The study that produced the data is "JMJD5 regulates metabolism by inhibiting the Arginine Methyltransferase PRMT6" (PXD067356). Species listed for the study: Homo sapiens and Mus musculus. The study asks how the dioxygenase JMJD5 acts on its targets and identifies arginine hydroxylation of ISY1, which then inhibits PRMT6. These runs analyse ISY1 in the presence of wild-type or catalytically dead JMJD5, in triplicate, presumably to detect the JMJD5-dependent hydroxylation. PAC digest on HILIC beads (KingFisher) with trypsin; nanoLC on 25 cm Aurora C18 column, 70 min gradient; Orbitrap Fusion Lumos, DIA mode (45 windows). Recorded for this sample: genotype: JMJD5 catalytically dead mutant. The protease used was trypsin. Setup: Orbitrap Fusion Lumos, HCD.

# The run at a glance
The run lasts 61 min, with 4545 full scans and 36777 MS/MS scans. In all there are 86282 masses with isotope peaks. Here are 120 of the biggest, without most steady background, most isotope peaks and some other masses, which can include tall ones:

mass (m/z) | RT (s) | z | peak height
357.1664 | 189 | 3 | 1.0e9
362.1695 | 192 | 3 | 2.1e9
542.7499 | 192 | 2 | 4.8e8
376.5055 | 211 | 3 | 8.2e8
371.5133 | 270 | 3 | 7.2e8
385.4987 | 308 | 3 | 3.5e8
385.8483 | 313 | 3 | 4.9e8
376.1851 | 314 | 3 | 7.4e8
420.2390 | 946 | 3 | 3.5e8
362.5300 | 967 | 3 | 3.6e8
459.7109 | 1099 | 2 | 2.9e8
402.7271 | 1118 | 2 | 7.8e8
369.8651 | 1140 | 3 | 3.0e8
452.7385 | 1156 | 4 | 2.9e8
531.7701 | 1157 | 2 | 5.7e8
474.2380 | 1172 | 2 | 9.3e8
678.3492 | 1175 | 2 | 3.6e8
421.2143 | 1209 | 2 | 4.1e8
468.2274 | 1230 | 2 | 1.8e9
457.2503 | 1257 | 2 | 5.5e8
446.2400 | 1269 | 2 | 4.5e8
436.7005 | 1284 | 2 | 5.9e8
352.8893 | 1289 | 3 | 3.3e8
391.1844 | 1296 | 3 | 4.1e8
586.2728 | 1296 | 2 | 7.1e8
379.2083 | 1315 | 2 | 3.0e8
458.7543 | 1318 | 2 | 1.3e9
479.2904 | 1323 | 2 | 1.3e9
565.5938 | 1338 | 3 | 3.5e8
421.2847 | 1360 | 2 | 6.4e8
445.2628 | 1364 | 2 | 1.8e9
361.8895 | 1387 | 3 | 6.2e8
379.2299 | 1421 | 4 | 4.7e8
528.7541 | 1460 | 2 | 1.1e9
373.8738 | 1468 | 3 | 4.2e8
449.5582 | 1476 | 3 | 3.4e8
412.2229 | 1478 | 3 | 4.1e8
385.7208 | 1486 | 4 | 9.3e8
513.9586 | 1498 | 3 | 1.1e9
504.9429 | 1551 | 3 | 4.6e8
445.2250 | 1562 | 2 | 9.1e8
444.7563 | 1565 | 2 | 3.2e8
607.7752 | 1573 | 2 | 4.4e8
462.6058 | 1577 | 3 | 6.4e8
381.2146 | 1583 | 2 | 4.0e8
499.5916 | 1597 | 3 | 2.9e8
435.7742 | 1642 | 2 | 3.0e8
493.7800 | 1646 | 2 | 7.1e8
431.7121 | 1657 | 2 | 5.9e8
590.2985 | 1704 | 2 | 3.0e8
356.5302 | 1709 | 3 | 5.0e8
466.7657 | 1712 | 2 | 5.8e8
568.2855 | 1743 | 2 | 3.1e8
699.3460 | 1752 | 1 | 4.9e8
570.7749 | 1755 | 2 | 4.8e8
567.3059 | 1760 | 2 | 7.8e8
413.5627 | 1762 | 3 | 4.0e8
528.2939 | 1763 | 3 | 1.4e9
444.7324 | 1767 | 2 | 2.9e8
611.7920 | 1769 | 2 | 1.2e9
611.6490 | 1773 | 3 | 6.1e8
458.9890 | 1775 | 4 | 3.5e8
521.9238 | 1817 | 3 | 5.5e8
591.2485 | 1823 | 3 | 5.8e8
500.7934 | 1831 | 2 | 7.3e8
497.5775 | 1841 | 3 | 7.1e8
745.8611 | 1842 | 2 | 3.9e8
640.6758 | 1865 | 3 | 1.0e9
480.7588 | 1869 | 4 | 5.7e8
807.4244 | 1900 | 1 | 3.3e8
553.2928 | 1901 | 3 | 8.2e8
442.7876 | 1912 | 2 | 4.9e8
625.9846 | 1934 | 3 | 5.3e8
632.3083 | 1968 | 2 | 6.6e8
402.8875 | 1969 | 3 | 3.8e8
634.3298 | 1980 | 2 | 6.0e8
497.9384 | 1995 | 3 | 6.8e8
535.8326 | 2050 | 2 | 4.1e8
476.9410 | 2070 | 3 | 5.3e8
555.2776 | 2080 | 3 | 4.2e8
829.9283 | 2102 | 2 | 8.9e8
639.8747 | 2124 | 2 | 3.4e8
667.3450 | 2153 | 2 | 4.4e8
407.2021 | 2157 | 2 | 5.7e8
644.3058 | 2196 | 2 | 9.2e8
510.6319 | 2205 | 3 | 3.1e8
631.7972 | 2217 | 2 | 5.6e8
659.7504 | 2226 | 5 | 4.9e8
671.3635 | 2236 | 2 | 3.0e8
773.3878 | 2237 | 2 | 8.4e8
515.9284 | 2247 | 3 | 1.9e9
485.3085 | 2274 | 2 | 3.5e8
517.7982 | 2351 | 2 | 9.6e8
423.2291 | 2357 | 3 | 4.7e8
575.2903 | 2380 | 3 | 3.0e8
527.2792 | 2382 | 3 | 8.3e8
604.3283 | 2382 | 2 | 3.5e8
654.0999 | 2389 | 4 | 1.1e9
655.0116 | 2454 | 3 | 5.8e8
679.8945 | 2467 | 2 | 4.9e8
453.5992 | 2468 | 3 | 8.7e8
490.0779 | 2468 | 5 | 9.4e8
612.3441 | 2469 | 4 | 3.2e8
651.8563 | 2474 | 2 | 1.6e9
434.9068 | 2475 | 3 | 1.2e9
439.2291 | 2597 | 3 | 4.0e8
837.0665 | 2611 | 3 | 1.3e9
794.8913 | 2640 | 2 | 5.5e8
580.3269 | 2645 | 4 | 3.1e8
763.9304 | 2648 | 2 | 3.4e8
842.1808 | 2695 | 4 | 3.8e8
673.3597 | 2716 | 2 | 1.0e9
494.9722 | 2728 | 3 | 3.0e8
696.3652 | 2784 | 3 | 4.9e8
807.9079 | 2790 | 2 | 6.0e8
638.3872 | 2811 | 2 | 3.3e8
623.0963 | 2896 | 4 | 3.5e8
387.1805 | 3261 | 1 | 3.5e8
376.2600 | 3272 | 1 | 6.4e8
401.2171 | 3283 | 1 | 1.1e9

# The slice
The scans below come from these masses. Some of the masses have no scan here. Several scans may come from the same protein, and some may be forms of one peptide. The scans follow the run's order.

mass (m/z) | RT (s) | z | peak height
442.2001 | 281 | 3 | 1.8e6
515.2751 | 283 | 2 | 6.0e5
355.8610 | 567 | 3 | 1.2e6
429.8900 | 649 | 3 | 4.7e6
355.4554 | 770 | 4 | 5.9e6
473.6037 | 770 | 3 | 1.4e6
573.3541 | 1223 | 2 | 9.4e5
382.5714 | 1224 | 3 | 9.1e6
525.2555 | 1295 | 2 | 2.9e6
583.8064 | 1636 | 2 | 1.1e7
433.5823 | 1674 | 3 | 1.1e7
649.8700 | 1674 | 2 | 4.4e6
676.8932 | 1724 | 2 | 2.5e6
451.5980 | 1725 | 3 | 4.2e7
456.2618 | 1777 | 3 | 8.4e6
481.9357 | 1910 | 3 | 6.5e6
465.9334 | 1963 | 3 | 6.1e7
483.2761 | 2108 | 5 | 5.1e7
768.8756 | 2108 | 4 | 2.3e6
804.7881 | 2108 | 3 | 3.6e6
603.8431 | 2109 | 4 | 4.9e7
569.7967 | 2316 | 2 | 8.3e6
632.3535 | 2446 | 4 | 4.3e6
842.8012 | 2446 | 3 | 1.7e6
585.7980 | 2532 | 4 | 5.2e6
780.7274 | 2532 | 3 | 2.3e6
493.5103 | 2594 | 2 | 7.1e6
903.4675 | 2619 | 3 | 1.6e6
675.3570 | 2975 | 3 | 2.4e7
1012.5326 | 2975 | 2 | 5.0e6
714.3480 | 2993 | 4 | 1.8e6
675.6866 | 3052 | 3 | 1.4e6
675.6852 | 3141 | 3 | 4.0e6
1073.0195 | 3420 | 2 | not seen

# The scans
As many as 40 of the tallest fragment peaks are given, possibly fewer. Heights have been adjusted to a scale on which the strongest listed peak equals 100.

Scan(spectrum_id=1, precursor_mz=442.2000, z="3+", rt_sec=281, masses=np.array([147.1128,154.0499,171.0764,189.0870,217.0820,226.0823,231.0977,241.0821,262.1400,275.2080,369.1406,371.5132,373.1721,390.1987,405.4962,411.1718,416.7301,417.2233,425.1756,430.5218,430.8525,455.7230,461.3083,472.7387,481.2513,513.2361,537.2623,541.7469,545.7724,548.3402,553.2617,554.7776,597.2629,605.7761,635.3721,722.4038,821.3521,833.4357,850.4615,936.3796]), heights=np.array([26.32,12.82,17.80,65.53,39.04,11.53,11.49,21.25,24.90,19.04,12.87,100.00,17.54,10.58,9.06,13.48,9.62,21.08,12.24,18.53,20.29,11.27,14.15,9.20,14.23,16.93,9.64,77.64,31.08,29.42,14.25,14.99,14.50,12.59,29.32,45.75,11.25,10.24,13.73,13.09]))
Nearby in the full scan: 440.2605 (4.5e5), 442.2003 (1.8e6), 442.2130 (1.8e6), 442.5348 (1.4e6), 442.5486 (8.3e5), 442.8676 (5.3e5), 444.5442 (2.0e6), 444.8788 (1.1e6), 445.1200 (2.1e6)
Assignments: 147.1128 -> y1 +K, 262.1400 -> y2 +D, 390.1987 -> y3 +Q, 553.2617 -> y4 +Y, 455.7230 -> y7(2+) +RSN, 513.2361 -> y8(2+) +D, 541.7469 -> y9(2+) +G, 605.7761 -> y10(2+) +Q, 373.1721 -> y3-17, 597.2629 -> y10-17(2+), 226.0823 -> b2-17
Rank 1: NQGDRSNYQDK - 99%
Protein: NHS-like protein 1 (NHSL1, Q5SYE7)
Probable second peptide in the scan: SEEEQSSSSVKK, 3+, precursor 442.21. Ions: 217.0820 -> b2, 275.2080 -> y2, 461.3083 -> y4, 548.3402 -> y5, 635.3721 -> y6, 722.4038 -> y7, 850.4615 -> y8

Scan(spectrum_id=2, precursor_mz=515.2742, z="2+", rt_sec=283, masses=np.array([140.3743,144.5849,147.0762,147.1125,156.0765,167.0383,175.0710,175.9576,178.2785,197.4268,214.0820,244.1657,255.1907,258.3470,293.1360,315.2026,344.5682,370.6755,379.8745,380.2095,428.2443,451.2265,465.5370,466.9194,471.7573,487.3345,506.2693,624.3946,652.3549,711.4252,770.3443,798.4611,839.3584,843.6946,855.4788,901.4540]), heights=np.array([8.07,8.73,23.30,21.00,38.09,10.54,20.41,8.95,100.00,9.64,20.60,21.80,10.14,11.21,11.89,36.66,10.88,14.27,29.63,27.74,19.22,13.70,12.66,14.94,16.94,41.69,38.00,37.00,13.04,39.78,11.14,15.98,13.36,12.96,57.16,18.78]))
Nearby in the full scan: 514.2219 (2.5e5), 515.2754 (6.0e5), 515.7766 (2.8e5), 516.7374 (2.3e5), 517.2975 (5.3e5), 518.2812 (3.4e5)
Assignments: 147.1125 -> y1 +K, 487.3345 -> y4 +ARI, 624.3946 -> y5 +H, 711.4252 -> y6 +S, 798.4611 -> y7 +S, 855.4788 -> y8 +G, 428.2443 -> y8(2+), 471.7573 -> y9(2+) +S, 175.0710 -> b2 +SS, 214.0820 -> b3-18, 147.0762 -> a2, 506.2693 -> prec-18(2+)
Rank 1: SSGSSHARIK - 99%
Protein: NHS-like protein 1 (NHSL1, Q5SYE7)

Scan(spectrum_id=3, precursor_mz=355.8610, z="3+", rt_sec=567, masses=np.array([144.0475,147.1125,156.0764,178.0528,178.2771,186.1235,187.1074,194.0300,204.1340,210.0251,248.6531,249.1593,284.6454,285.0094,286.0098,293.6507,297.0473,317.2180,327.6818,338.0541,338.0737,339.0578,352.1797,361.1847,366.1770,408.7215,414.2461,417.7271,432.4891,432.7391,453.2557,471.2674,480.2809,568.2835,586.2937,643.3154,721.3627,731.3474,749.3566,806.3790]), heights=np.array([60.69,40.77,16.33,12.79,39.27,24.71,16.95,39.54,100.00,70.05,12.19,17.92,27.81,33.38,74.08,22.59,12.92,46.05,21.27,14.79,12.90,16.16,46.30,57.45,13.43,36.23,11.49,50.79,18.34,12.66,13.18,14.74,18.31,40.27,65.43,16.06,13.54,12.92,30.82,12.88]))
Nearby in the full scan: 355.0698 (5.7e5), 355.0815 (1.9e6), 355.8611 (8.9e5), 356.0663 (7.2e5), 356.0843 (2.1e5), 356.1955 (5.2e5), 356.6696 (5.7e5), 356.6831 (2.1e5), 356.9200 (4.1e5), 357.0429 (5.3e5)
Assignments: 147.1125 -> y1 +K, 204.1340 -> y2 +G, 317.2180 -> y3 +L, 480.2809 -> y4 +Y, 414.2461 -> b3 +ERK, 471.2674 -> b4 +G, 586.2937 -> b5 +D, 293.6507 -> b5(2+), 749.3566 -> b6 +Y, 186.1235 -> y2-18, 187.1074 -> y2-17, 453.2557 -> b4-18, 568.2835 -> b5-18, 284.6454 -> b5-18(2+), 731.3474 -> b6-18, 366.1770 -> b6-18(2+), 721.3627 -> a6
Rank 1: ERKGDYLGK - 99%
Protein: CTP synthase 1 (CTPS1, P17812)

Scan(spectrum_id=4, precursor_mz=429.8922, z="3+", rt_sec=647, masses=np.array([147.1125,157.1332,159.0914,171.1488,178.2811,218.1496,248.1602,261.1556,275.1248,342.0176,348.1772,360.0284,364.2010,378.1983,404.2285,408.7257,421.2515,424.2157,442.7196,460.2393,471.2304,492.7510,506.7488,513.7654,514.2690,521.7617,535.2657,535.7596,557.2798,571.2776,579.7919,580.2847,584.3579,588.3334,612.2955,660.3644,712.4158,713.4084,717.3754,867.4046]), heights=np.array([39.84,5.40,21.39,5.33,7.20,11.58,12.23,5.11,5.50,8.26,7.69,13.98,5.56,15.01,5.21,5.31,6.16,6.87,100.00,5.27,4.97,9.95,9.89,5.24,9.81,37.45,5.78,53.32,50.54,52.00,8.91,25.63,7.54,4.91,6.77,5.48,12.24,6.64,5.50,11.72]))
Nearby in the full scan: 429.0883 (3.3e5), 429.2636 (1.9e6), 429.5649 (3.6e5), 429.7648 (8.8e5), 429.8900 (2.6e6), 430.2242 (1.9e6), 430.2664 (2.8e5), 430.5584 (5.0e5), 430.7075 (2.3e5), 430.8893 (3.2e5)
Assignments: 147.1125 -> y1 +K, 218.1496 -> y2 +A, 404.2285 -> y3 +W, 378.1983 -> b6(2+), 442.7196 -> b7(2+) +E, 535.7596 -> b8(2+) +W, 571.2776 -> b9(2+) +A, 867.4046 -> b7-17, 424.2157 -> prec-17(3+), 159.0914 -> immonium W
Rank 1: NRRAQEEWAK - 90%
Protein: NHS-like protein 1 (NHSL1, Q5SYE7)

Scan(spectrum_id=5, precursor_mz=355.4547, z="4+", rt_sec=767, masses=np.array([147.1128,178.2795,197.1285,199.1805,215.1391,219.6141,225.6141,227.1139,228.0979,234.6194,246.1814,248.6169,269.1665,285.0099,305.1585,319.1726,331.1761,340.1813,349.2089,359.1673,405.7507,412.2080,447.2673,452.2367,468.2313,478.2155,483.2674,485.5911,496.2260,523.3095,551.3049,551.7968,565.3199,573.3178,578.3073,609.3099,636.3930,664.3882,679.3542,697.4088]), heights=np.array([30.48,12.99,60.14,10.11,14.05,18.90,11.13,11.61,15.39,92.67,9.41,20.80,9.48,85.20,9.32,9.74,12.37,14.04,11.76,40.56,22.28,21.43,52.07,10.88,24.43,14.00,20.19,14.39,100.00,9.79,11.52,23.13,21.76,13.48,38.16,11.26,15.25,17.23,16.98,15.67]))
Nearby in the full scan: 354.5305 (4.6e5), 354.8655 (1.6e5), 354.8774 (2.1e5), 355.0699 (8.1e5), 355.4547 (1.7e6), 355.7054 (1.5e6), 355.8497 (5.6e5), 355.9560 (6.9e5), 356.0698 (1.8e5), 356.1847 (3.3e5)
Assignments: 147.1128 -> y1 +K, 246.1814 -> y2 +V, 697.4088 -> y6, 349.2089 -> y6(2+), 405.7507 -> y7(2+) +I, 359.1673 -> b3 +SRD, 496.2260 -> b4 +H, 248.6169 -> b4(2+), 609.3099 -> b5 +L, 305.1585 -> b5(2+), 483.2674 -> b8(2+) +ISR, 551.7968 -> b9(2+) +H, 227.1139 -> b2-17, 478.2155 -> b4-18, 578.3073 -> b10-18(2+), 331.1761 -> a3, 468.2313 -> a4, 452.2367 -> int. SRHA
Rank 1: SRDHLISRHAVK - 99%
Protein: NHS-like protein 1 (NHSL1, Q5SYE7)

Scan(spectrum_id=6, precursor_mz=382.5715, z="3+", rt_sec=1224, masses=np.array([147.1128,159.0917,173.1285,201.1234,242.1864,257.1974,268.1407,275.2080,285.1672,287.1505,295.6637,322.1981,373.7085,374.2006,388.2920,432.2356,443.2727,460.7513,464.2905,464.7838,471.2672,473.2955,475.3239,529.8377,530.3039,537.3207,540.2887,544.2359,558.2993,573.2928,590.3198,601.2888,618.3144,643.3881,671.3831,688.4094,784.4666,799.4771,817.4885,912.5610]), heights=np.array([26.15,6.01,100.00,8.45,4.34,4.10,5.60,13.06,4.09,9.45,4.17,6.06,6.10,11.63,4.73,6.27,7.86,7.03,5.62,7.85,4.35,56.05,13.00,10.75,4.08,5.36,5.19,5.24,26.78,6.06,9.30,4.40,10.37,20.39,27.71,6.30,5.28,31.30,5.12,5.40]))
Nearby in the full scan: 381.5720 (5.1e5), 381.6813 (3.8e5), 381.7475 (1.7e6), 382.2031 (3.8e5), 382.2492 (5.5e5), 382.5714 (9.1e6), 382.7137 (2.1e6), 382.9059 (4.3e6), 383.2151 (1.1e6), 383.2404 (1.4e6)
Assignments: 147.1128 -> y1 +K, 275.2080 -> y2 +K, 388.2920 -> y3 +L, 475.3239 -> y4 +S, 473.2955 -> y8(2+), 529.8377 -> y9(2+) +L, 201.1234 -> b2 +SL, 558.2993 -> b5 +SRN, 671.3831 -> b6 +I, 257.1974 -> y2-18, 464.2905 -> y8-18(2+), 464.7838 -> y8-17(2+), 540.2887 -> b5-18, 173.1285 -> a2, 530.3039 -> a5, 643.3881 -> a6, 242.1864 -> int. LK, 471.2672 -> int. LSRN
Rank 1: SLSRNISLKK - 99%
Protein: NHS-like protein 1 (NHSL1, Q5SYE7)

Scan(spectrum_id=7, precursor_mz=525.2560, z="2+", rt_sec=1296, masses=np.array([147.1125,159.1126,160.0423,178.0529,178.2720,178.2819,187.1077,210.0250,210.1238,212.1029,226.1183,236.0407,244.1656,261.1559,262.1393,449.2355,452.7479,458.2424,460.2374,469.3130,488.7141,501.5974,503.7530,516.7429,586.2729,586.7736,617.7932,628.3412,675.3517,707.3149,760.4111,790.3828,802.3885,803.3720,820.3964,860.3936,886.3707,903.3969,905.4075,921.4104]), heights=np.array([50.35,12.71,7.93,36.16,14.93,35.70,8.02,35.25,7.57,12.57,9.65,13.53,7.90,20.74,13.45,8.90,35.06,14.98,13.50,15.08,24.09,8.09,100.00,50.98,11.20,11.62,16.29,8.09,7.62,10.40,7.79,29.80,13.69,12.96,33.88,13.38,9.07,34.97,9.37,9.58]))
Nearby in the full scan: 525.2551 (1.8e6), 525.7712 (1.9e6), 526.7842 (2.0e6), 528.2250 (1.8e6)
Assignments: 147.1125 -> y1 +K, 262.1393 -> y2 +D, 707.3149 -> y5 +REC[+57.0215], 820.3964 -> y6 +L, 460.2374 -> y7(2+) +V, 628.3412 -> b5, 903.3969 -> b7 +C[+57.0215]D, 802.3885 -> y6-18, 803.3720 -> y6-17, 212.1029 -> b2-18, 886.3707 -> b7-17, 516.7429 -> prec-17(2+)
Rank 1: [+43.0058]-SVLREC[+57.0215]DK - 90%
Protein: NHS-like protein 1 (NHSL1, Q5SYE7)

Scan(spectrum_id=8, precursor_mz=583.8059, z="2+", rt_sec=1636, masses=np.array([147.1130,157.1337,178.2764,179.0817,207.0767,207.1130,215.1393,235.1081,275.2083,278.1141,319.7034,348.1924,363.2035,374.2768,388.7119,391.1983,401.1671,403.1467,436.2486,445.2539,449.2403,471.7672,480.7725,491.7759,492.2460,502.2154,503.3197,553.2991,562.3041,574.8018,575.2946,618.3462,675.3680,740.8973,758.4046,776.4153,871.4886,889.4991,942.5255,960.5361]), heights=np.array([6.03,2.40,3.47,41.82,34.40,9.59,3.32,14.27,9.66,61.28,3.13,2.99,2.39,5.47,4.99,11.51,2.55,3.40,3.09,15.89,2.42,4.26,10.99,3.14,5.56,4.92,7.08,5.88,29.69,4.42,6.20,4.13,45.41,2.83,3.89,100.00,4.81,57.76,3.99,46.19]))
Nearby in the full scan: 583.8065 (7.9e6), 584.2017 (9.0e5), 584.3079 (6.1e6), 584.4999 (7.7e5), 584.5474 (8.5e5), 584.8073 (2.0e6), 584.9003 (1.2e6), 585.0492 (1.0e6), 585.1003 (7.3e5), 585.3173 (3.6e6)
Assignments: 147.1130 -> y1 +K, 275.2083 -> y2 +K, 374.2768 -> y3 +V, 503.3197 -> y4 +E, 618.3462 -> y5 +D, 675.3680 -> y6 +G, 776.4153 -> y7 +T, 388.7119 -> y7(2+), 889.4991 -> y8 +L, 445.2539 -> y8(2+), 960.5361 -> y9 +A, 480.7725 -> y9(2+), 207.0767 -> b1 +[+43.0058]-Y, 278.1141 -> b2 +A, 391.1983 -> b3 +L, 492.2460 -> b4 +T, 758.4046 -> y7-18, 871.4886 -> y8-18, 436.2486 -> y8-18(2+), 942.5255 -> y9-18, 471.7672 -> y9-18(2+), 179.0817 -> a1, 363.2035 -> a3, 574.8018 -> prec-18(2+), 575.2946 -> prec-17(2+), 215.1393 -> int. LT, 401.1671 -> int. GDEV, 403.1467 -> int. TGDE
Rank 1: [+43.0058]-YALTGDEVKK - 85%
Protein: Small ribosomal subunit protein eS4, X isoform (RPS4X, P62701) (or a close relative)

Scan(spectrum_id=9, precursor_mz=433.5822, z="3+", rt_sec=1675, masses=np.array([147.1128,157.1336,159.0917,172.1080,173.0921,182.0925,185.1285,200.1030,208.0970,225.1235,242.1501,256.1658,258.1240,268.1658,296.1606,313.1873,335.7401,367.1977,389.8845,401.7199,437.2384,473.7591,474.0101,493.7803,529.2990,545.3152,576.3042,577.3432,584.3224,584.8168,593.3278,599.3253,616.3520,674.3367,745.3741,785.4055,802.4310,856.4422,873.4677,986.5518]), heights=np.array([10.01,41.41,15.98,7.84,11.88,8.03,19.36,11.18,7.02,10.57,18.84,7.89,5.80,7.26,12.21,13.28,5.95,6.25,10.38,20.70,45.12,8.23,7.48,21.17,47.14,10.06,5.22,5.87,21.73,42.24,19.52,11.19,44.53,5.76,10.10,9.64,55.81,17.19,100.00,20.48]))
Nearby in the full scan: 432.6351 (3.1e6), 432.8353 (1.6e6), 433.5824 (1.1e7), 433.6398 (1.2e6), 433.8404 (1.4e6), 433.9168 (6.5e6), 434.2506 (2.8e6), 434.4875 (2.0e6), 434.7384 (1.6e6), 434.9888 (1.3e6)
Assignments: 147.1128 -> y1 +K, 545.3152 -> y4 +RNQ, 616.3520 -> y5 +A, 802.4310 -> y6 +W, 401.7199 -> y6(2+), 873.4677 -> y7 +A, 437.2384 -> y7(2+), 986.5518 -> y8 +I, 493.7803 -> y8(2+), 529.2990 -> y9(2+) +A, 593.3278 -> y10(2+) +Q, 242.1501 -> b2 +IQ, 313.1873 -> b3 +A, 599.3253 -> y5-17, 785.4055 -> y6-17, 856.4422 -> y7-17, 584.8168 -> y10-17(2+), 225.1235 -> b2-17, 296.1606 -> b3-17, 157.1336 -> int. AI-28, 172.1080 -> int. QA-28, 185.1285 -> int. AI, 200.1030 -> int. QA, 256.1658 -> int. AIA, 258.1240 -> int. AW, 159.0917 -> immonium W
Rank 1: IQAIAWARNQK - 99%
Protein: CTP synthase 1 (CTPS1, P17812)

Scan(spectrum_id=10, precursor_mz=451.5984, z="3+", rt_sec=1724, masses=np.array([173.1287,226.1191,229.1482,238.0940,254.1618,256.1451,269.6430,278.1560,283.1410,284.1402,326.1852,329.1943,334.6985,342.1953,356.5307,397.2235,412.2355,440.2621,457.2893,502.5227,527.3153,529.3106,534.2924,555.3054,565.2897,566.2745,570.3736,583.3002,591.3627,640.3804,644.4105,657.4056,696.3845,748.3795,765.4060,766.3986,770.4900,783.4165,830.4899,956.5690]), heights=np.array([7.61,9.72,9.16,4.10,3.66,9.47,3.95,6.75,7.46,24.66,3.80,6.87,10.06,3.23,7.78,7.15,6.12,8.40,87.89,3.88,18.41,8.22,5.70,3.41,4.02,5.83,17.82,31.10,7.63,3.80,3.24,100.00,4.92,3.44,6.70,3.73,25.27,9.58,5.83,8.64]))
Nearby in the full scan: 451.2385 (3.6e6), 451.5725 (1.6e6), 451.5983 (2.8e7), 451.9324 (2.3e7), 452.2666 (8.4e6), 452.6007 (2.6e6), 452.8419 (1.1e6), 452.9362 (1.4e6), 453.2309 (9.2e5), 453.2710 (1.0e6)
Assignments: 457.2893 -> y4, 229.1482 -> y4(2+), 570.3736 -> y5 +L, 657.4056 -> y6 +S, 770.4900 -> y7 +I, 956.5690 -> y8 +W, 527.3153 -> y9(2+) +P, 591.3627 -> y10(2+) +K, 397.2235 -> b4, 583.3002 -> b5 +W, 696.3845 -> b6 +I, 783.4165 -> b7 +S, 440.2621 -> y4-17, 640.3804 -> y6-17, 283.1410 -> b3-17, 565.2897 -> b5-18, 566.2745 -> b5-17, 765.4060 -> b7-18, 555.3054 -> a5, 254.1618 -> int. PR, 256.1451 -> int. PW-28, 284.1402 -> int. PW, 412.2355 -> int. KPW
Rank 1: GNKPWISLPRGK - 99%
Protein: Small ribosomal subunit protein eS4, X isoform (RPS4X, P62701) (or a close relative)

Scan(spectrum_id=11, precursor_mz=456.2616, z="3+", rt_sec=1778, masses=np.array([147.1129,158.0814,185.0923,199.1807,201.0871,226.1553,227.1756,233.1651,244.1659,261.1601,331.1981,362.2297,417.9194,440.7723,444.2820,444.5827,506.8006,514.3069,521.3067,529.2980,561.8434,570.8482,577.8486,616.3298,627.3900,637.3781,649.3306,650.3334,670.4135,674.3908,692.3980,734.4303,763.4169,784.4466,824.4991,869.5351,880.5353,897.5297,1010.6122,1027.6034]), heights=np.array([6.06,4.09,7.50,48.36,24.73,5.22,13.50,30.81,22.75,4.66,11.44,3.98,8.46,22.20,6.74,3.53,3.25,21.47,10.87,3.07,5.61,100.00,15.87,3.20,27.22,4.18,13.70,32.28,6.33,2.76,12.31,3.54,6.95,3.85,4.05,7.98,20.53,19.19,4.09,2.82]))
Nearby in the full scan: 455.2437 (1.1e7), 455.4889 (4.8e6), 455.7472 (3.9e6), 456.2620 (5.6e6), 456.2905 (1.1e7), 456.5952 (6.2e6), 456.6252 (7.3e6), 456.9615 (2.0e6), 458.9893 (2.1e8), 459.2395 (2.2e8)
Assignments: 147.1129 -> y1 +K, 331.1981 -> y3 +PS, 529.2980 -> y5 +PT, 616.3298 -> y6 +S, 521.3067 -> y10(2+), 577.8486 -> y11(2+) +L, 417.9194 -> y12(3+) +P, 185.0923 -> a2
Rank 1: DPLLRGVSPTPSK - 85%
Protein: Tastin (TROAP, Q12815)

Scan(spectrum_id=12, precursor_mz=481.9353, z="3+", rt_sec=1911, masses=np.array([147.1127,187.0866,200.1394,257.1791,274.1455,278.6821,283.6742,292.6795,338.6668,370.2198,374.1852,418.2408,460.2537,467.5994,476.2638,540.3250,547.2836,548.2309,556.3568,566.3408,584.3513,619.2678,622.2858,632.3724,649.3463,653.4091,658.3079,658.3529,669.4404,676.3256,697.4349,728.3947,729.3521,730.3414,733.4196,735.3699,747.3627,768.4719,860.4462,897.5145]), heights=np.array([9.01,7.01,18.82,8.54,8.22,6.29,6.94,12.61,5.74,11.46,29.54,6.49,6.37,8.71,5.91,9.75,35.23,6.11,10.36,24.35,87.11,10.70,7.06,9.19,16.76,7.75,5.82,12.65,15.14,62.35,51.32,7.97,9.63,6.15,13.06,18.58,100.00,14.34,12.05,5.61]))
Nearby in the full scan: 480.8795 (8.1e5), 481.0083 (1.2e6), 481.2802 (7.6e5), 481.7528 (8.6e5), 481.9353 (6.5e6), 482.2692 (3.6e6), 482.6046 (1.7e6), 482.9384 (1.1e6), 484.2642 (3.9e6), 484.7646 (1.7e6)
Assignments: 147.1127 -> y1 +K, 418.2408 -> y3 +RD, 547.2836 -> y4 +E, 274.1455 -> y4(2+), 676.3256 -> y5 +E, 338.6668 -> y5(2+), 747.3627 -> y6 +A, 374.1852 -> y6(2+), 860.4462 -> y7 +I, 370.2198 -> b3 +[+43.0058]-GIR, 584.3513 -> b5 +LT, 292.6795 -> b5(2+), 697.4349 -> b6 +I, 768.4719 -> b7 +A, 897.5145 -> b8 +E, 649.3463 -> b11(2+) +ERD, 729.3521 -> y6-18, 730.3414 -> y6-17, 566.3408 -> b5-18, 283.6742 -> b5-18(2+), 556.3568 -> a5, 669.4404 -> a6, 476.2638 -> prec-17(3+)
Rank 1: [+43.0058]-GIRLTIAEERDK - 90%
Protein: Small ribosomal subunit protein eS4, X isoform (RPS4X, P62701) (or a close relative)

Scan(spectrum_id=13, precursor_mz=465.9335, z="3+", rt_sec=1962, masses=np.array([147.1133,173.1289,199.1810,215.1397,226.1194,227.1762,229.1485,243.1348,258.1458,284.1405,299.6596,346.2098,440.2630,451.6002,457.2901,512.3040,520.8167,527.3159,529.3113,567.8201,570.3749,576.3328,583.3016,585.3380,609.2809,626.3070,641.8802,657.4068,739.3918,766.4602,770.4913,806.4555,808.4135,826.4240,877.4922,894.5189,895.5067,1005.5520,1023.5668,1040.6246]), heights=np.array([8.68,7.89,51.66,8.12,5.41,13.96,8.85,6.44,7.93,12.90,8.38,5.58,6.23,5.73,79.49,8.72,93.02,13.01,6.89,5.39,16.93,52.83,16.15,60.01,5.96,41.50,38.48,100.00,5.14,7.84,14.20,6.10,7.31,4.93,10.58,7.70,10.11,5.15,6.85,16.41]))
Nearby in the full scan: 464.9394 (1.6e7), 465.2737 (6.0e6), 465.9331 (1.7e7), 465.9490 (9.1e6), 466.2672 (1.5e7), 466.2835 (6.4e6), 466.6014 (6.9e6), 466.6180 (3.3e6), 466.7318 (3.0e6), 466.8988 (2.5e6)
Compared with scan 10, the neutral mass is about 43.01 Da heavier. Shared peaks include that scan's y4, y4(2+), y5, y6, y7 and y9(2+). Moved by the same mass: scan 10's b5 to 626.3070, b6 to 739.3918, b7 to 826.4240.
Assignments: 147.1133 -> y1 +K, 457.2901 -> y4 +PRG, 229.1485 -> y4(2+), 570.3749 -> y5 +L, 657.4068 -> y6 +S, 770.4913 -> y7 +I, 527.3159 -> y9(2+) +PW, 626.3070 -> b5, 739.3918 -> b6 +I, 826.4240 -> b7 +S, 440.2630 -> y4-17, 609.2809 -> b5-17, 808.4135 -> b7-18
Rank 1: [+43.0058]-GNKPWISLPRGK - 80%
Protein: Small ribosomal subunit protein eS4, X isoform (RPS4X, P62701) (or a close relative), if the peptide is right

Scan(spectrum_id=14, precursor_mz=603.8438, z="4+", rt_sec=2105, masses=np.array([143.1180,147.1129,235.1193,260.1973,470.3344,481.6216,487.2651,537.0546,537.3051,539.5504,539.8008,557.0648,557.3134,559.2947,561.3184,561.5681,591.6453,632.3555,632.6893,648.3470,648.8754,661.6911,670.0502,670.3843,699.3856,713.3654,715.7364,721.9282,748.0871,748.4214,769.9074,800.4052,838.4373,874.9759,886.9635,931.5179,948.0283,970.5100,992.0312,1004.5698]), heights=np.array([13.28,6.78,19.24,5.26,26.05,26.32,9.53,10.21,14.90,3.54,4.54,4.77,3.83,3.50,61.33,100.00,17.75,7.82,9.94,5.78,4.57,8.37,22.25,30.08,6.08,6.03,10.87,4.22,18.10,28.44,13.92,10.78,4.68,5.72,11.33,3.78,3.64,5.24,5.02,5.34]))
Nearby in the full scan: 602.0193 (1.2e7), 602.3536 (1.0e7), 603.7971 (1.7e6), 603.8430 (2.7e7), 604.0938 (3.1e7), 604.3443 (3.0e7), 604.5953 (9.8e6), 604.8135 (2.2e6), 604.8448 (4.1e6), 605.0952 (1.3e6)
Assignments: 147.1129 -> y1 +K, 260.1973 -> y2 +I, 470.3344 -> y4 +PL, 721.9282 -> y12(2+), 481.6216 -> y12(3+), 948.0283 -> y16(2+), 632.3555 -> y16(3+), 1004.5698 -> y17(2+) +L, 670.0502 -> y17(3+), 715.7364 -> y18(3+) +H, 537.0546 -> y18(4+), 748.0871 -> y19(3+) +P, 561.3184 -> y19(4+), 970.5100 -> b9, 648.3470 -> b17(3+), 143.1180 -> a2, 537.3051 -> y18(4+) isotope, 561.5681 -> y19(4+) isotope, 632.6893 -> y16(3+) isotope, 670.3843 -> y17(3+) isotope, 748.4214 -> y19(3+) isotope
Rank 1: GIPHLVTHDARTIRYPDPLIK - 90%
Protein: Small ribosomal subunit protein eS4, X isoform (RPS4X, P62701) (or a close relative)

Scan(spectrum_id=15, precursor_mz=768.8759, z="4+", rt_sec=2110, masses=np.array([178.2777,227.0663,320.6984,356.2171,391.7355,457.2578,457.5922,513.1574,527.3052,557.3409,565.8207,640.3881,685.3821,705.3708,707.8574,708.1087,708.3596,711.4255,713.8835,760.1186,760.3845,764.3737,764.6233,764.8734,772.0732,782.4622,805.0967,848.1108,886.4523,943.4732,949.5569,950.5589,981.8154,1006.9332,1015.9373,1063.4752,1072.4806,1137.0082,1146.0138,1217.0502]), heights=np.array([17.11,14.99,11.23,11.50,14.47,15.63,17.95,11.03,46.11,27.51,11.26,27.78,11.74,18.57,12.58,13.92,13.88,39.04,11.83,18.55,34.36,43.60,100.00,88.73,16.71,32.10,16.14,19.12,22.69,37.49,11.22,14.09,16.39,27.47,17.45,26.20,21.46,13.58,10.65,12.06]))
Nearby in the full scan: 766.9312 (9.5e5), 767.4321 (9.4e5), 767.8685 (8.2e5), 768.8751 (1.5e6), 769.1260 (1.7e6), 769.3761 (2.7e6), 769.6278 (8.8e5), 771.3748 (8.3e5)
Assignments: 527.3052 -> y4, 640.3881 -> y5 +I, 320.6984 -> y5(2+), 711.4255 -> y6 +A, 356.2171 -> y6(2+), 782.4622 -> y7 +A, 391.7355 -> y7(2+), 772.0732 -> y20(3+), 805.0967 -> y21(3+) +V, 848.1108 -> y22(3+) +E, 886.4523 -> y23(3+) +D, 943.4732 -> y25(3+) +GN, 707.8574 -> y25(4+), 981.8154 -> y26(3+) +D, 1015.9373 -> b18(2+), 1072.4806 -> b19(2+) +L, 1146.0138 -> b20(2+) +F, 1217.0502 -> b22(2+) +AA, 227.0663 -> b2-18, 513.1574 -> b5-18, 1006.9332 -> b18-18(2+), 1063.4752 -> b19-18(2+), 1137.0082 -> b20-18(2+), 764.3737 -> prec-18(4+), 764.6233 -> prec-17(4+), 708.1087 -> y25(4+) isotope, 708.3596 -> y25(4+) 2nd isotope, 764.8734 -> prec-17(4+) isotope
Rank 1: EDGNDEVMTPSRPRTTEDLFAAIHRSK - 90%
Protein: NHS-like protein 1 (NHSL1, Q5SYE7)

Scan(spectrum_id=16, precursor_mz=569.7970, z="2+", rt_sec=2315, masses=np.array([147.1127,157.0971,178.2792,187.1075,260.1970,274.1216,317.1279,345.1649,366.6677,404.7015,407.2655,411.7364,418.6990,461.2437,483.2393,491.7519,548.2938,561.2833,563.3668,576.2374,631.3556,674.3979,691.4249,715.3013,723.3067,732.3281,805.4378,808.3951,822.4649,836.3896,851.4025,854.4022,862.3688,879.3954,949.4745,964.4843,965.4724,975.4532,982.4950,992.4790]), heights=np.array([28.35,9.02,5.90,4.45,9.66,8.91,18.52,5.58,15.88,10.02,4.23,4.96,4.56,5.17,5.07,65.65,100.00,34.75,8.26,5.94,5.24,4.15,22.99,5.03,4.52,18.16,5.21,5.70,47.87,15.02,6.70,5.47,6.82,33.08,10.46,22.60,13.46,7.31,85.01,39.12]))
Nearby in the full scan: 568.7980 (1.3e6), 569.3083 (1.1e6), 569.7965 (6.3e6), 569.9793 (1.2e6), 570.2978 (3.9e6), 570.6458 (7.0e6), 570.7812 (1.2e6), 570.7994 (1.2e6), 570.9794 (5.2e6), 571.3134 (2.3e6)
Assignments: 147.1127 -> y1 +K, 260.1970 -> y2 +I, 407.2655 -> y3 +F, 563.3668 -> y4 +R, 691.4249 -> y5 +Q, 822.4649 -> y6 +M, 411.7364 -> y6(2+), 982.4950 -> y7 +C[+57.0215], 491.7519 -> y7(2+), 157.0971 -> b1 +[+43.0058]-I, 317.1279 -> b2 +C[+57.0215], 732.3281 -> b5 +MQR, 366.6677 -> b5(2+), 879.3954 -> b6 +F, 992.4790 -> b7 +I, 674.3979 -> y5-17, 805.4378 -> y6-17, 965.4724 -> y7-17, 483.2393 -> y7-17(2+), 715.3013 -> b5-17, 862.3688 -> b6-17, 975.4532 -> b7-17, 851.4025 -> a6, 964.4843 -> a7, 561.2833 -> prec-17(2+), 576.2374 -> int. C[+57.0215]MQR
Rank 1: [+43.0058]-IC[+57.0215]MQRFIK - 90%
Protein: Small ribosomal subunit protein eS4, X isoform (RPS4X, P62701) (or a close relative)

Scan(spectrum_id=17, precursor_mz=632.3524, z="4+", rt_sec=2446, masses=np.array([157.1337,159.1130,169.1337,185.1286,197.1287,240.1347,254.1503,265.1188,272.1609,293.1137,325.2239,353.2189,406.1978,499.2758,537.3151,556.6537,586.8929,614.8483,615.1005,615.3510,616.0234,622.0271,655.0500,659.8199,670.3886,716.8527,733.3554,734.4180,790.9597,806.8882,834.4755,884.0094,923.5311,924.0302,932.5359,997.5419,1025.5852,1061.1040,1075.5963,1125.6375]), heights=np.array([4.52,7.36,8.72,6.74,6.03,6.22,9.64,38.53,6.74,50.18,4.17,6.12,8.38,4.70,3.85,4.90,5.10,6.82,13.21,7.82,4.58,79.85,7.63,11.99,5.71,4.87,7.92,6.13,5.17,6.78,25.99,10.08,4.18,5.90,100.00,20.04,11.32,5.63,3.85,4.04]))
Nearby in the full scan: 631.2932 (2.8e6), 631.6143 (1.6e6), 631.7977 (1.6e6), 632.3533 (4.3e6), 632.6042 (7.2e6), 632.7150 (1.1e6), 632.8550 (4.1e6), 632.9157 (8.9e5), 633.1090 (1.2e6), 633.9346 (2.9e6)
Assignments: 997.5419 -> y9, 499.2758 -> y9(2+), 1125.6375 -> y10 +K, 670.3886 -> y12(2+) +TL, 734.4180 -> y13(2+) +Q, 790.9597 -> y14(2+) +L, 834.4755 -> y15(2+) +S, 556.6537 -> y15(3+), 884.0094 -> y16(2+) +V, 932.5359 -> y17(2+) +P, 622.0271 -> y17(3+), 655.0500 -> y18(3+) +V, 1025.5852 -> y19(2+) +S, 1061.1040 -> y20(2+) +A, 293.1137 -> b2 +YE, 406.1978 -> b3 +I, 923.5311 -> y17-18(2+), 924.0302 -> y17-17(2+), 265.1188 -> a2, 157.1337 -> int. IA-28, 169.1337 -> int. VP-28, 185.1286 -> int. IA, 197.1287 -> int. VP, 254.1503 -> int. IAS-18, 272.1609 -> int. IAS, 325.2239 -> int. KPV
Rank 1: YEIASVPVSLQTLKPVTDRANPK - 99%
Protein: WD repeat-containing protein WRAP73 (WRAP73, Q9P2S5)

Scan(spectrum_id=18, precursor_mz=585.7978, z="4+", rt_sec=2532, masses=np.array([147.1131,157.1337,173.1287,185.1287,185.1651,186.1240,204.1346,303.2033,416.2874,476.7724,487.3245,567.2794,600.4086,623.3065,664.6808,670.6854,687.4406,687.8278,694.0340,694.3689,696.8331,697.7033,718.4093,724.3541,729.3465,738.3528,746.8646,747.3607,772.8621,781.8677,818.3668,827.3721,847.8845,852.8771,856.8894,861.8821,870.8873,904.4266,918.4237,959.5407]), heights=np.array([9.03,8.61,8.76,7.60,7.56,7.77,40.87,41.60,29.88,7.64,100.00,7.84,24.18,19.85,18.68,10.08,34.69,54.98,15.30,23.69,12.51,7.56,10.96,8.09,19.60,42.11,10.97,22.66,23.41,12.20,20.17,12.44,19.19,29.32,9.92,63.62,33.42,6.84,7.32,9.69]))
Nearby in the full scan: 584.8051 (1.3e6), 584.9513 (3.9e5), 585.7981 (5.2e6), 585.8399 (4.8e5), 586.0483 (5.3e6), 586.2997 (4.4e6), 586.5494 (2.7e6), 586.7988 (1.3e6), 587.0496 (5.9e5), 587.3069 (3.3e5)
Assignments: 147.1131 -> y1 +K, 204.1346 -> y2 +G, 303.2033 -> y3 +V, 416.2874 -> y4 +L, 487.3245 -> y5 +A, 600.4086 -> y6 +I, 687.4406 -> y7 +S, 694.0340 -> y18(3+), 696.8331 -> b11(2+), 747.3607 -> b12(2+) +T, 827.3721 -> b13(2+) +C[+57.0215], 870.8873 -> b14(2+) +S, 186.1240 -> y2-18, 623.3065 -> b10-18(2+), 687.8278 -> b11-18(2+), 738.3528 -> b12-18(2+), 818.3668 -> b13-18(2+), 861.8821 -> b14-18(2+), 918.4237 -> b15-18(2+), 157.1337 -> int. IA-28, 185.1287 -> int. IA, 694.3689 -> y18(3+) isotope
Rank 1: EMADRYDRLLETC[+57.0215]SIALVGK - 99%
Protein: CTP synthase 1 (CTPS1, P17812)

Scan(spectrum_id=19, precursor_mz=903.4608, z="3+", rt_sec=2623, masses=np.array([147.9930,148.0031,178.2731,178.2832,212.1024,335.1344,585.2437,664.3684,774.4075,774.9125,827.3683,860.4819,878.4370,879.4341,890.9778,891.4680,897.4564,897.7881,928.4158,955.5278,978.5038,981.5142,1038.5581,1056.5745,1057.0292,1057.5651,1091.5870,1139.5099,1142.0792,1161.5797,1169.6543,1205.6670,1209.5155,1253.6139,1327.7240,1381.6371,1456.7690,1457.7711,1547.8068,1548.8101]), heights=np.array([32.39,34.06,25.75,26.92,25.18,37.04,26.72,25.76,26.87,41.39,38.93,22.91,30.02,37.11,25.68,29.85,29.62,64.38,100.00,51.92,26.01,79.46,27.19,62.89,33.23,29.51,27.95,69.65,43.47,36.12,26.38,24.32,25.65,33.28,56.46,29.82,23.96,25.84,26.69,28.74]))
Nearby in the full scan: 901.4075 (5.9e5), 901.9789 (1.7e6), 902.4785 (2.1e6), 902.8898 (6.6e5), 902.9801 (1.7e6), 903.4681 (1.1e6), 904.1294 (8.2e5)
Assignments: no assignments
Rank 1: unknown

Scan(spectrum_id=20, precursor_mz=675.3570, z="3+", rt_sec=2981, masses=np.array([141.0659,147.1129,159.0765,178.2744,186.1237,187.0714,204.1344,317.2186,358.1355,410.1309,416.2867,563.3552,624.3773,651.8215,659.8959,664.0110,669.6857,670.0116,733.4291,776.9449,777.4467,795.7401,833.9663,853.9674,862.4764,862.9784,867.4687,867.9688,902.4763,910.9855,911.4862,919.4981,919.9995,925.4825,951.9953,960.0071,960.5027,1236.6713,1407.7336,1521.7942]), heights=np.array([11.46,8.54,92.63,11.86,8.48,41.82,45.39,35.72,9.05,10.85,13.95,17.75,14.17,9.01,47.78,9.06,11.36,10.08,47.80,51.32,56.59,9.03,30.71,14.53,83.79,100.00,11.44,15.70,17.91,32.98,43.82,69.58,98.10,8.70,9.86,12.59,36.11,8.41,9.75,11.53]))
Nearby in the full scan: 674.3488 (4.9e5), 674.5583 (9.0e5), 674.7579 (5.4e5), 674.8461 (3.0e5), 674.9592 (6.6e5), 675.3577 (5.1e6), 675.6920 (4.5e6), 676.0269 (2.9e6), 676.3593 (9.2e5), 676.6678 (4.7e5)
Assignments: 147.1129 -> y1 +K, 204.1344 -> y2 +G, 317.2186 -> y3 +I, 416.2867 -> y4 +V, 563.3552 -> y5 +F, 624.3773 -> y11(2+), 659.8959 -> y12(2+) +A, 733.4291 -> y13(2+) +F, 776.9449 -> y14(2+) +S, 833.9663 -> y15(2+) +N, 862.4764 -> y16(2+) +G, 919.4981 -> y17(2+) +N, 187.0714 -> b2 +DA, 358.1355 -> b4 +NG, 186.1237 -> y2-18, 853.9674 -> y16-17(2+), 159.0765 -> a2, 669.6857 -> prec-17(3+), 777.4467 -> y14(2+) isotope, 862.9784 -> y16(2+) isotope, 919.9995 -> y17(2+) isotope
Rank 1: DANGNSFATRLSNIFVIGK - 99%
Protein: Small ribosomal subunit protein eS4, X isoform (RPS4X, P62701)

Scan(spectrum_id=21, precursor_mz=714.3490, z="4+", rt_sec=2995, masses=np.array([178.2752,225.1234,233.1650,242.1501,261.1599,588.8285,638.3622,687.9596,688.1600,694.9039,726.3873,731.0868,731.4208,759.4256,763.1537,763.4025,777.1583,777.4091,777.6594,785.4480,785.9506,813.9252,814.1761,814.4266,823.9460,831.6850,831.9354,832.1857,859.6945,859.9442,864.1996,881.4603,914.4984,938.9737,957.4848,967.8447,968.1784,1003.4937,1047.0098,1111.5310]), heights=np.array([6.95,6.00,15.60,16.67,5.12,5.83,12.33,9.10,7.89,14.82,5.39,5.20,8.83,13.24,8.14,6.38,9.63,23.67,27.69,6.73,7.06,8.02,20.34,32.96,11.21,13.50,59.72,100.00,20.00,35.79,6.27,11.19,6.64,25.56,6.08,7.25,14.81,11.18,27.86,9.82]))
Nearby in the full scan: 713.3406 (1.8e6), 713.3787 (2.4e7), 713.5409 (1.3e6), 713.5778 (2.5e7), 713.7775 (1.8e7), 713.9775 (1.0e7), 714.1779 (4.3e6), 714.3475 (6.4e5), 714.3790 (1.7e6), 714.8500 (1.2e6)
Assignments: 588.8285 -> y9(2+), 638.3622 -> y10(2+) +V, 694.9039 -> y11(2+) +L, 759.4256 -> y12(2+) +E, 823.9460 -> y13(2+) +E, 881.4603 -> y14(2+) +D, 938.9737 -> y15(2+) +D, 1003.4937 -> y16(2+) +E, 1047.0098 -> y17(2+) +S, 1111.5310 -> y18(2+) +E, 261.1599 -> b2 +FL, 233.1650 -> a2
Rank 1: FLGSDLESEDDEELVEAFLRRQEK - 90%
Protein: Coiled-coil domain-containing protein 8 (CCDC8, Q9H0W5)

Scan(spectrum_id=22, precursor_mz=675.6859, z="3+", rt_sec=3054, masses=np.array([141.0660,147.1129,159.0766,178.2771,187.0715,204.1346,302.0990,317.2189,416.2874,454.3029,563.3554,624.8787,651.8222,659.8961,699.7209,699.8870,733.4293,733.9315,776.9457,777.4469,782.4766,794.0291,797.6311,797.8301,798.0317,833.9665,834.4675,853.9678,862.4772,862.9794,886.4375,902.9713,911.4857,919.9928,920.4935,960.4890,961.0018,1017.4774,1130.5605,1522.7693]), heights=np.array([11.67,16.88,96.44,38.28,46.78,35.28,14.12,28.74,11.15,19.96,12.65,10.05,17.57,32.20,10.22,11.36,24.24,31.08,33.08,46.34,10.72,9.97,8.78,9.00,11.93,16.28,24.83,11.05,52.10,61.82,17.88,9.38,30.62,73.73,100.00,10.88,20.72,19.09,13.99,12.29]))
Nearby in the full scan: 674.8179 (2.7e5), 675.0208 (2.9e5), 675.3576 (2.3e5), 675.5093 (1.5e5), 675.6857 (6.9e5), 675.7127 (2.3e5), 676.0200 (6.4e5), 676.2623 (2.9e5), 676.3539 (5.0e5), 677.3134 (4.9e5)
Compared with scan 20, the neutral mass is about 0.99 Da heavier. The peaks in common include that scan's y3, y4, y5, y12(2+), y13(2+), y14(2+), y15(2+) and y16(2+). Shifted by that mass, divided by the ion's charge: scan 20's y17(2+) to 919.9928.
Assignments: 147.1129 -> y1 +K, 204.1346 -> y2 +G, 317.2189 -> y3 +I, 416.2874 -> y4 +V, 563.3554 -> y5 +F, 659.8961 -> y12(2+), 733.4293 -> y13(2+) +F, 776.9457 -> y14(2+) +S, 833.9665 -> y15(2+) +N, 862.4772 -> y16(2+) +G, 919.9928 -> y17(2+) +N[+0.9840], 187.0715 -> b2 +DA, 302.0990 -> b3 +N[+0.9840], 853.9678 -> y16-17(2+), 911.4857 -> y17-17(2+), 159.0766 -> a2, 733.9315 -> y13(2+) isotope, 777.4469 -> y14(2+) isotope, 834.4675 -> y15(2+) isotope, 862.9794 -> y16(2+) isotope, 920.4935 -> y17(2+) isotope
Rank 1: DAN[+0.9840]GNSFATRLSNIFVIGK - 98%
Protein: Small ribosomal subunit protein eS4, X isoform (RPS4X, P62701)

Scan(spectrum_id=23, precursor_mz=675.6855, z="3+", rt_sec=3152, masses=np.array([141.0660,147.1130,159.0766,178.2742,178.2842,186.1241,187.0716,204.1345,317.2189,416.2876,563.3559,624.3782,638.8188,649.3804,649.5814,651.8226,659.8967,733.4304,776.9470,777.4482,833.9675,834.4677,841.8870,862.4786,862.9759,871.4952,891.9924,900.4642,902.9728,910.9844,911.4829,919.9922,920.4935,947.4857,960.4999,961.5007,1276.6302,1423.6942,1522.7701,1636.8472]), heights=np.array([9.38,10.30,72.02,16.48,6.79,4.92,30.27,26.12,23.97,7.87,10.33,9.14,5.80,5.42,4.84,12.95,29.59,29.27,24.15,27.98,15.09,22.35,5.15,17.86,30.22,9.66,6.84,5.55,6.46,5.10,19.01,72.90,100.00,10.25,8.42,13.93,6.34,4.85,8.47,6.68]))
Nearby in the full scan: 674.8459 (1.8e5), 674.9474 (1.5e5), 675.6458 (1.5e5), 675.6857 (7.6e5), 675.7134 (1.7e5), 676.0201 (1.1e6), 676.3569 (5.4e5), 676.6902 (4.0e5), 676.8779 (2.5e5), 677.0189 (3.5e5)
Same precursor as scan 22, but 2 min later. Recurring here: that scan's y4, y5, y12(2+), y13(2+), y14(2+), y15(2+), y16(2+) and y17(2+).
Assignments: 147.1130 -> y1 +K, 204.1345 -> y2 +G, 317.2189 -> y3 +I, 416.2876 -> y4 +V, 563.3559 -> y5 +F, 624.3782 -> y11(2+), 659.8967 -> y12(2+) +A, 733.4304 -> y13(2+) +F, 776.9470 -> y14(2+) +S, 833.9675 -> y15(2+) +N, 862.4786 -> y16(2+) +G, 919.9922 -> y17(2+) +N[+0.9840], 187.0716 -> b2 +DA, 186.1241 -> y2-18, 910.9844 -> y17-18(2+), 911.4829 -> y17-17(2+), 159.0766 -> a2, 777.4482 -> y14(2+) isotope, 834.4677 -> y15(2+) isotope, 862.9759 -> y16(2+) isotope, 920.4935 -> y17(2+) isotope
Rank 1: DAN[+0.9840]GNSFATRLSNIFVIGK - 85%; DANGN[+0.9840]SFATRLSNIFVIGK - 5%
Protein: Small ribosomal subunit protein eS4, X isoform (RPS4X, P62701)

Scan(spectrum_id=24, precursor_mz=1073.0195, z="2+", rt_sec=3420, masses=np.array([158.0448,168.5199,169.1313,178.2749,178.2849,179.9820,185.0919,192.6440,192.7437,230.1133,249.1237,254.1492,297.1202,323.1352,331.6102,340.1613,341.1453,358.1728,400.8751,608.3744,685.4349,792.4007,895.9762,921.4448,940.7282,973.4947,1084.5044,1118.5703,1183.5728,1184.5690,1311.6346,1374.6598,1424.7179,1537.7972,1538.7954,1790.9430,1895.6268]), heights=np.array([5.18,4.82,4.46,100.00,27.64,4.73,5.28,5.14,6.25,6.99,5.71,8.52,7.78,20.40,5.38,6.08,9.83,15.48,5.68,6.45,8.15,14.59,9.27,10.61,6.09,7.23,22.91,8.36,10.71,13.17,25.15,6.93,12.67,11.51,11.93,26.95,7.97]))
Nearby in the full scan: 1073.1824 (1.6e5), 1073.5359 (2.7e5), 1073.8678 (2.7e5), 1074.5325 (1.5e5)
Assignments: no assignments
Rank 1: no peptide assigned

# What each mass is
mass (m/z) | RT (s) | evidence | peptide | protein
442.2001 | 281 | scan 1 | NQGDRSNYQDK | NHSL1
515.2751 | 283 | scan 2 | SSGSSHARIK | NHSL1
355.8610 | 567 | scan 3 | ERKGDYLGK | CTPS1
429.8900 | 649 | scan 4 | NRRAQEEWAK | NHSL1
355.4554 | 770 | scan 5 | SRDHLISRHAVK | NHSL1
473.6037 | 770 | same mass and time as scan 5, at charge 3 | SRDHLISRHAVK | NHSL1
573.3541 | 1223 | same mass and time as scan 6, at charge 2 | SLSRNISLKK | NHSL1
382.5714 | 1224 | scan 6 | SLSRNISLKK | NHSL1
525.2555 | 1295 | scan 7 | [+43.0058]-SVLREC[+57.0215]DK | NHSL1
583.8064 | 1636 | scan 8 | [+43.0058]-YALTGDEVKK | RPS4X (or a close relative)
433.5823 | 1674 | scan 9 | IQAIAWARNQK | CTPS1
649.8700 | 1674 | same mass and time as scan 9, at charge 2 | IQAIAWARNQK | CTPS1
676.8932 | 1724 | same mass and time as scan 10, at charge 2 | GNKPWISLPRGK | RPS4X (or a close relative)
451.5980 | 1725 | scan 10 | GNKPWISLPRGK | RPS4X (or a close relative)
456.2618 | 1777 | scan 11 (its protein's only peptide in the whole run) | DPLLRGVSPTPSK | TROAP (rests on one peptide)
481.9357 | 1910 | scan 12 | [+43.0058]-GIRLTIAEERDK | RPS4X (or a close relative)
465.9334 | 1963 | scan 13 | [+43.0058]-GNKPWISLPRGK (uncertain) | RPS4X (or a close relative), if the peptide is right
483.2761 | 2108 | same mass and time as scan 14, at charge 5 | GIPHLVTHDARTIRYPDPLIK | RPS4X (or a close relative)
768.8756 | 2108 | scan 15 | EDGNDEVMTPSRPRTTEDLFAAIHRSK | NHSL1
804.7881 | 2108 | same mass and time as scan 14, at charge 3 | GIPHLVTHDARTIRYPDPLIK | RPS4X (or a close relative)
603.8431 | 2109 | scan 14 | GIPHLVTHDARTIRYPDPLIK | RPS4X (or a close relative)
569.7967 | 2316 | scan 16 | [+43.0058]-IC[+57.0215]MQRFIK | RPS4X (or a close relative)
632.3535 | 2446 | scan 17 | YEIASVPVSLQTLKPVTDRANPK | WRAP73
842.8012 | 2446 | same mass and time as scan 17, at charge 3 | YEIASVPVSLQTLKPVTDRANPK | WRAP73
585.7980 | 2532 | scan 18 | EMADRYDRLLETC[+57.0215]SIALVGK | CTPS1
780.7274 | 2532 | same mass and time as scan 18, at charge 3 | EMADRYDRLLETC[+57.0215]SIALVGK | CTPS1
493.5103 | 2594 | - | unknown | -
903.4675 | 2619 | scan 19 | unknown | -
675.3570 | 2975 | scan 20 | DANGNSFATRLSNIFVIGK | RPS4X
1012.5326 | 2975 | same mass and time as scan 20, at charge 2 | DANGNSFATRLSNIFVIGK | RPS4X
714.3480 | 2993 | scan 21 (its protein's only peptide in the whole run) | FLGSDLESEDDEELVEAFLRRQEK | CCDC8 (rests on one peptide)
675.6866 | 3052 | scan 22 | DAN[+0.9840]GNSFATRLSNIFVIGK | RPS4X
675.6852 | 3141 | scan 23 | DAN[+0.9840]GNSFATRLSNIFVIGK (site uncertain) | RPS4X
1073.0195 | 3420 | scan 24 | unknown | -

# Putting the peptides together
- Scans 1, 2, 4, 5, 6, 7 and 15: 7 peptides of NHS-like protein 1 (NHSL1, Q5SYE7). These scans cover residues 115-122, 444-465, 651-671, 1342-1368 and 1476-1485 of its 1610 residues.
- Scans 3, 9 and 18: 3 peptides of CTP synthase 1 (CTPS1, P17812). These scans cover residues 101-109, 287-306 and 382-392 of its 591 residues.
- Scans 8, 10, 12, 14, 16, 20, 22 and 23: 6 peptides of Small ribosomal subunit protein eS4, X isoform (RPS4X, P62701). These scans cover residues 54-71, 135-155 and 212-254 of its 263 residues. 5 of the peptides could also come from a close relative. Scan 13 may belong here too.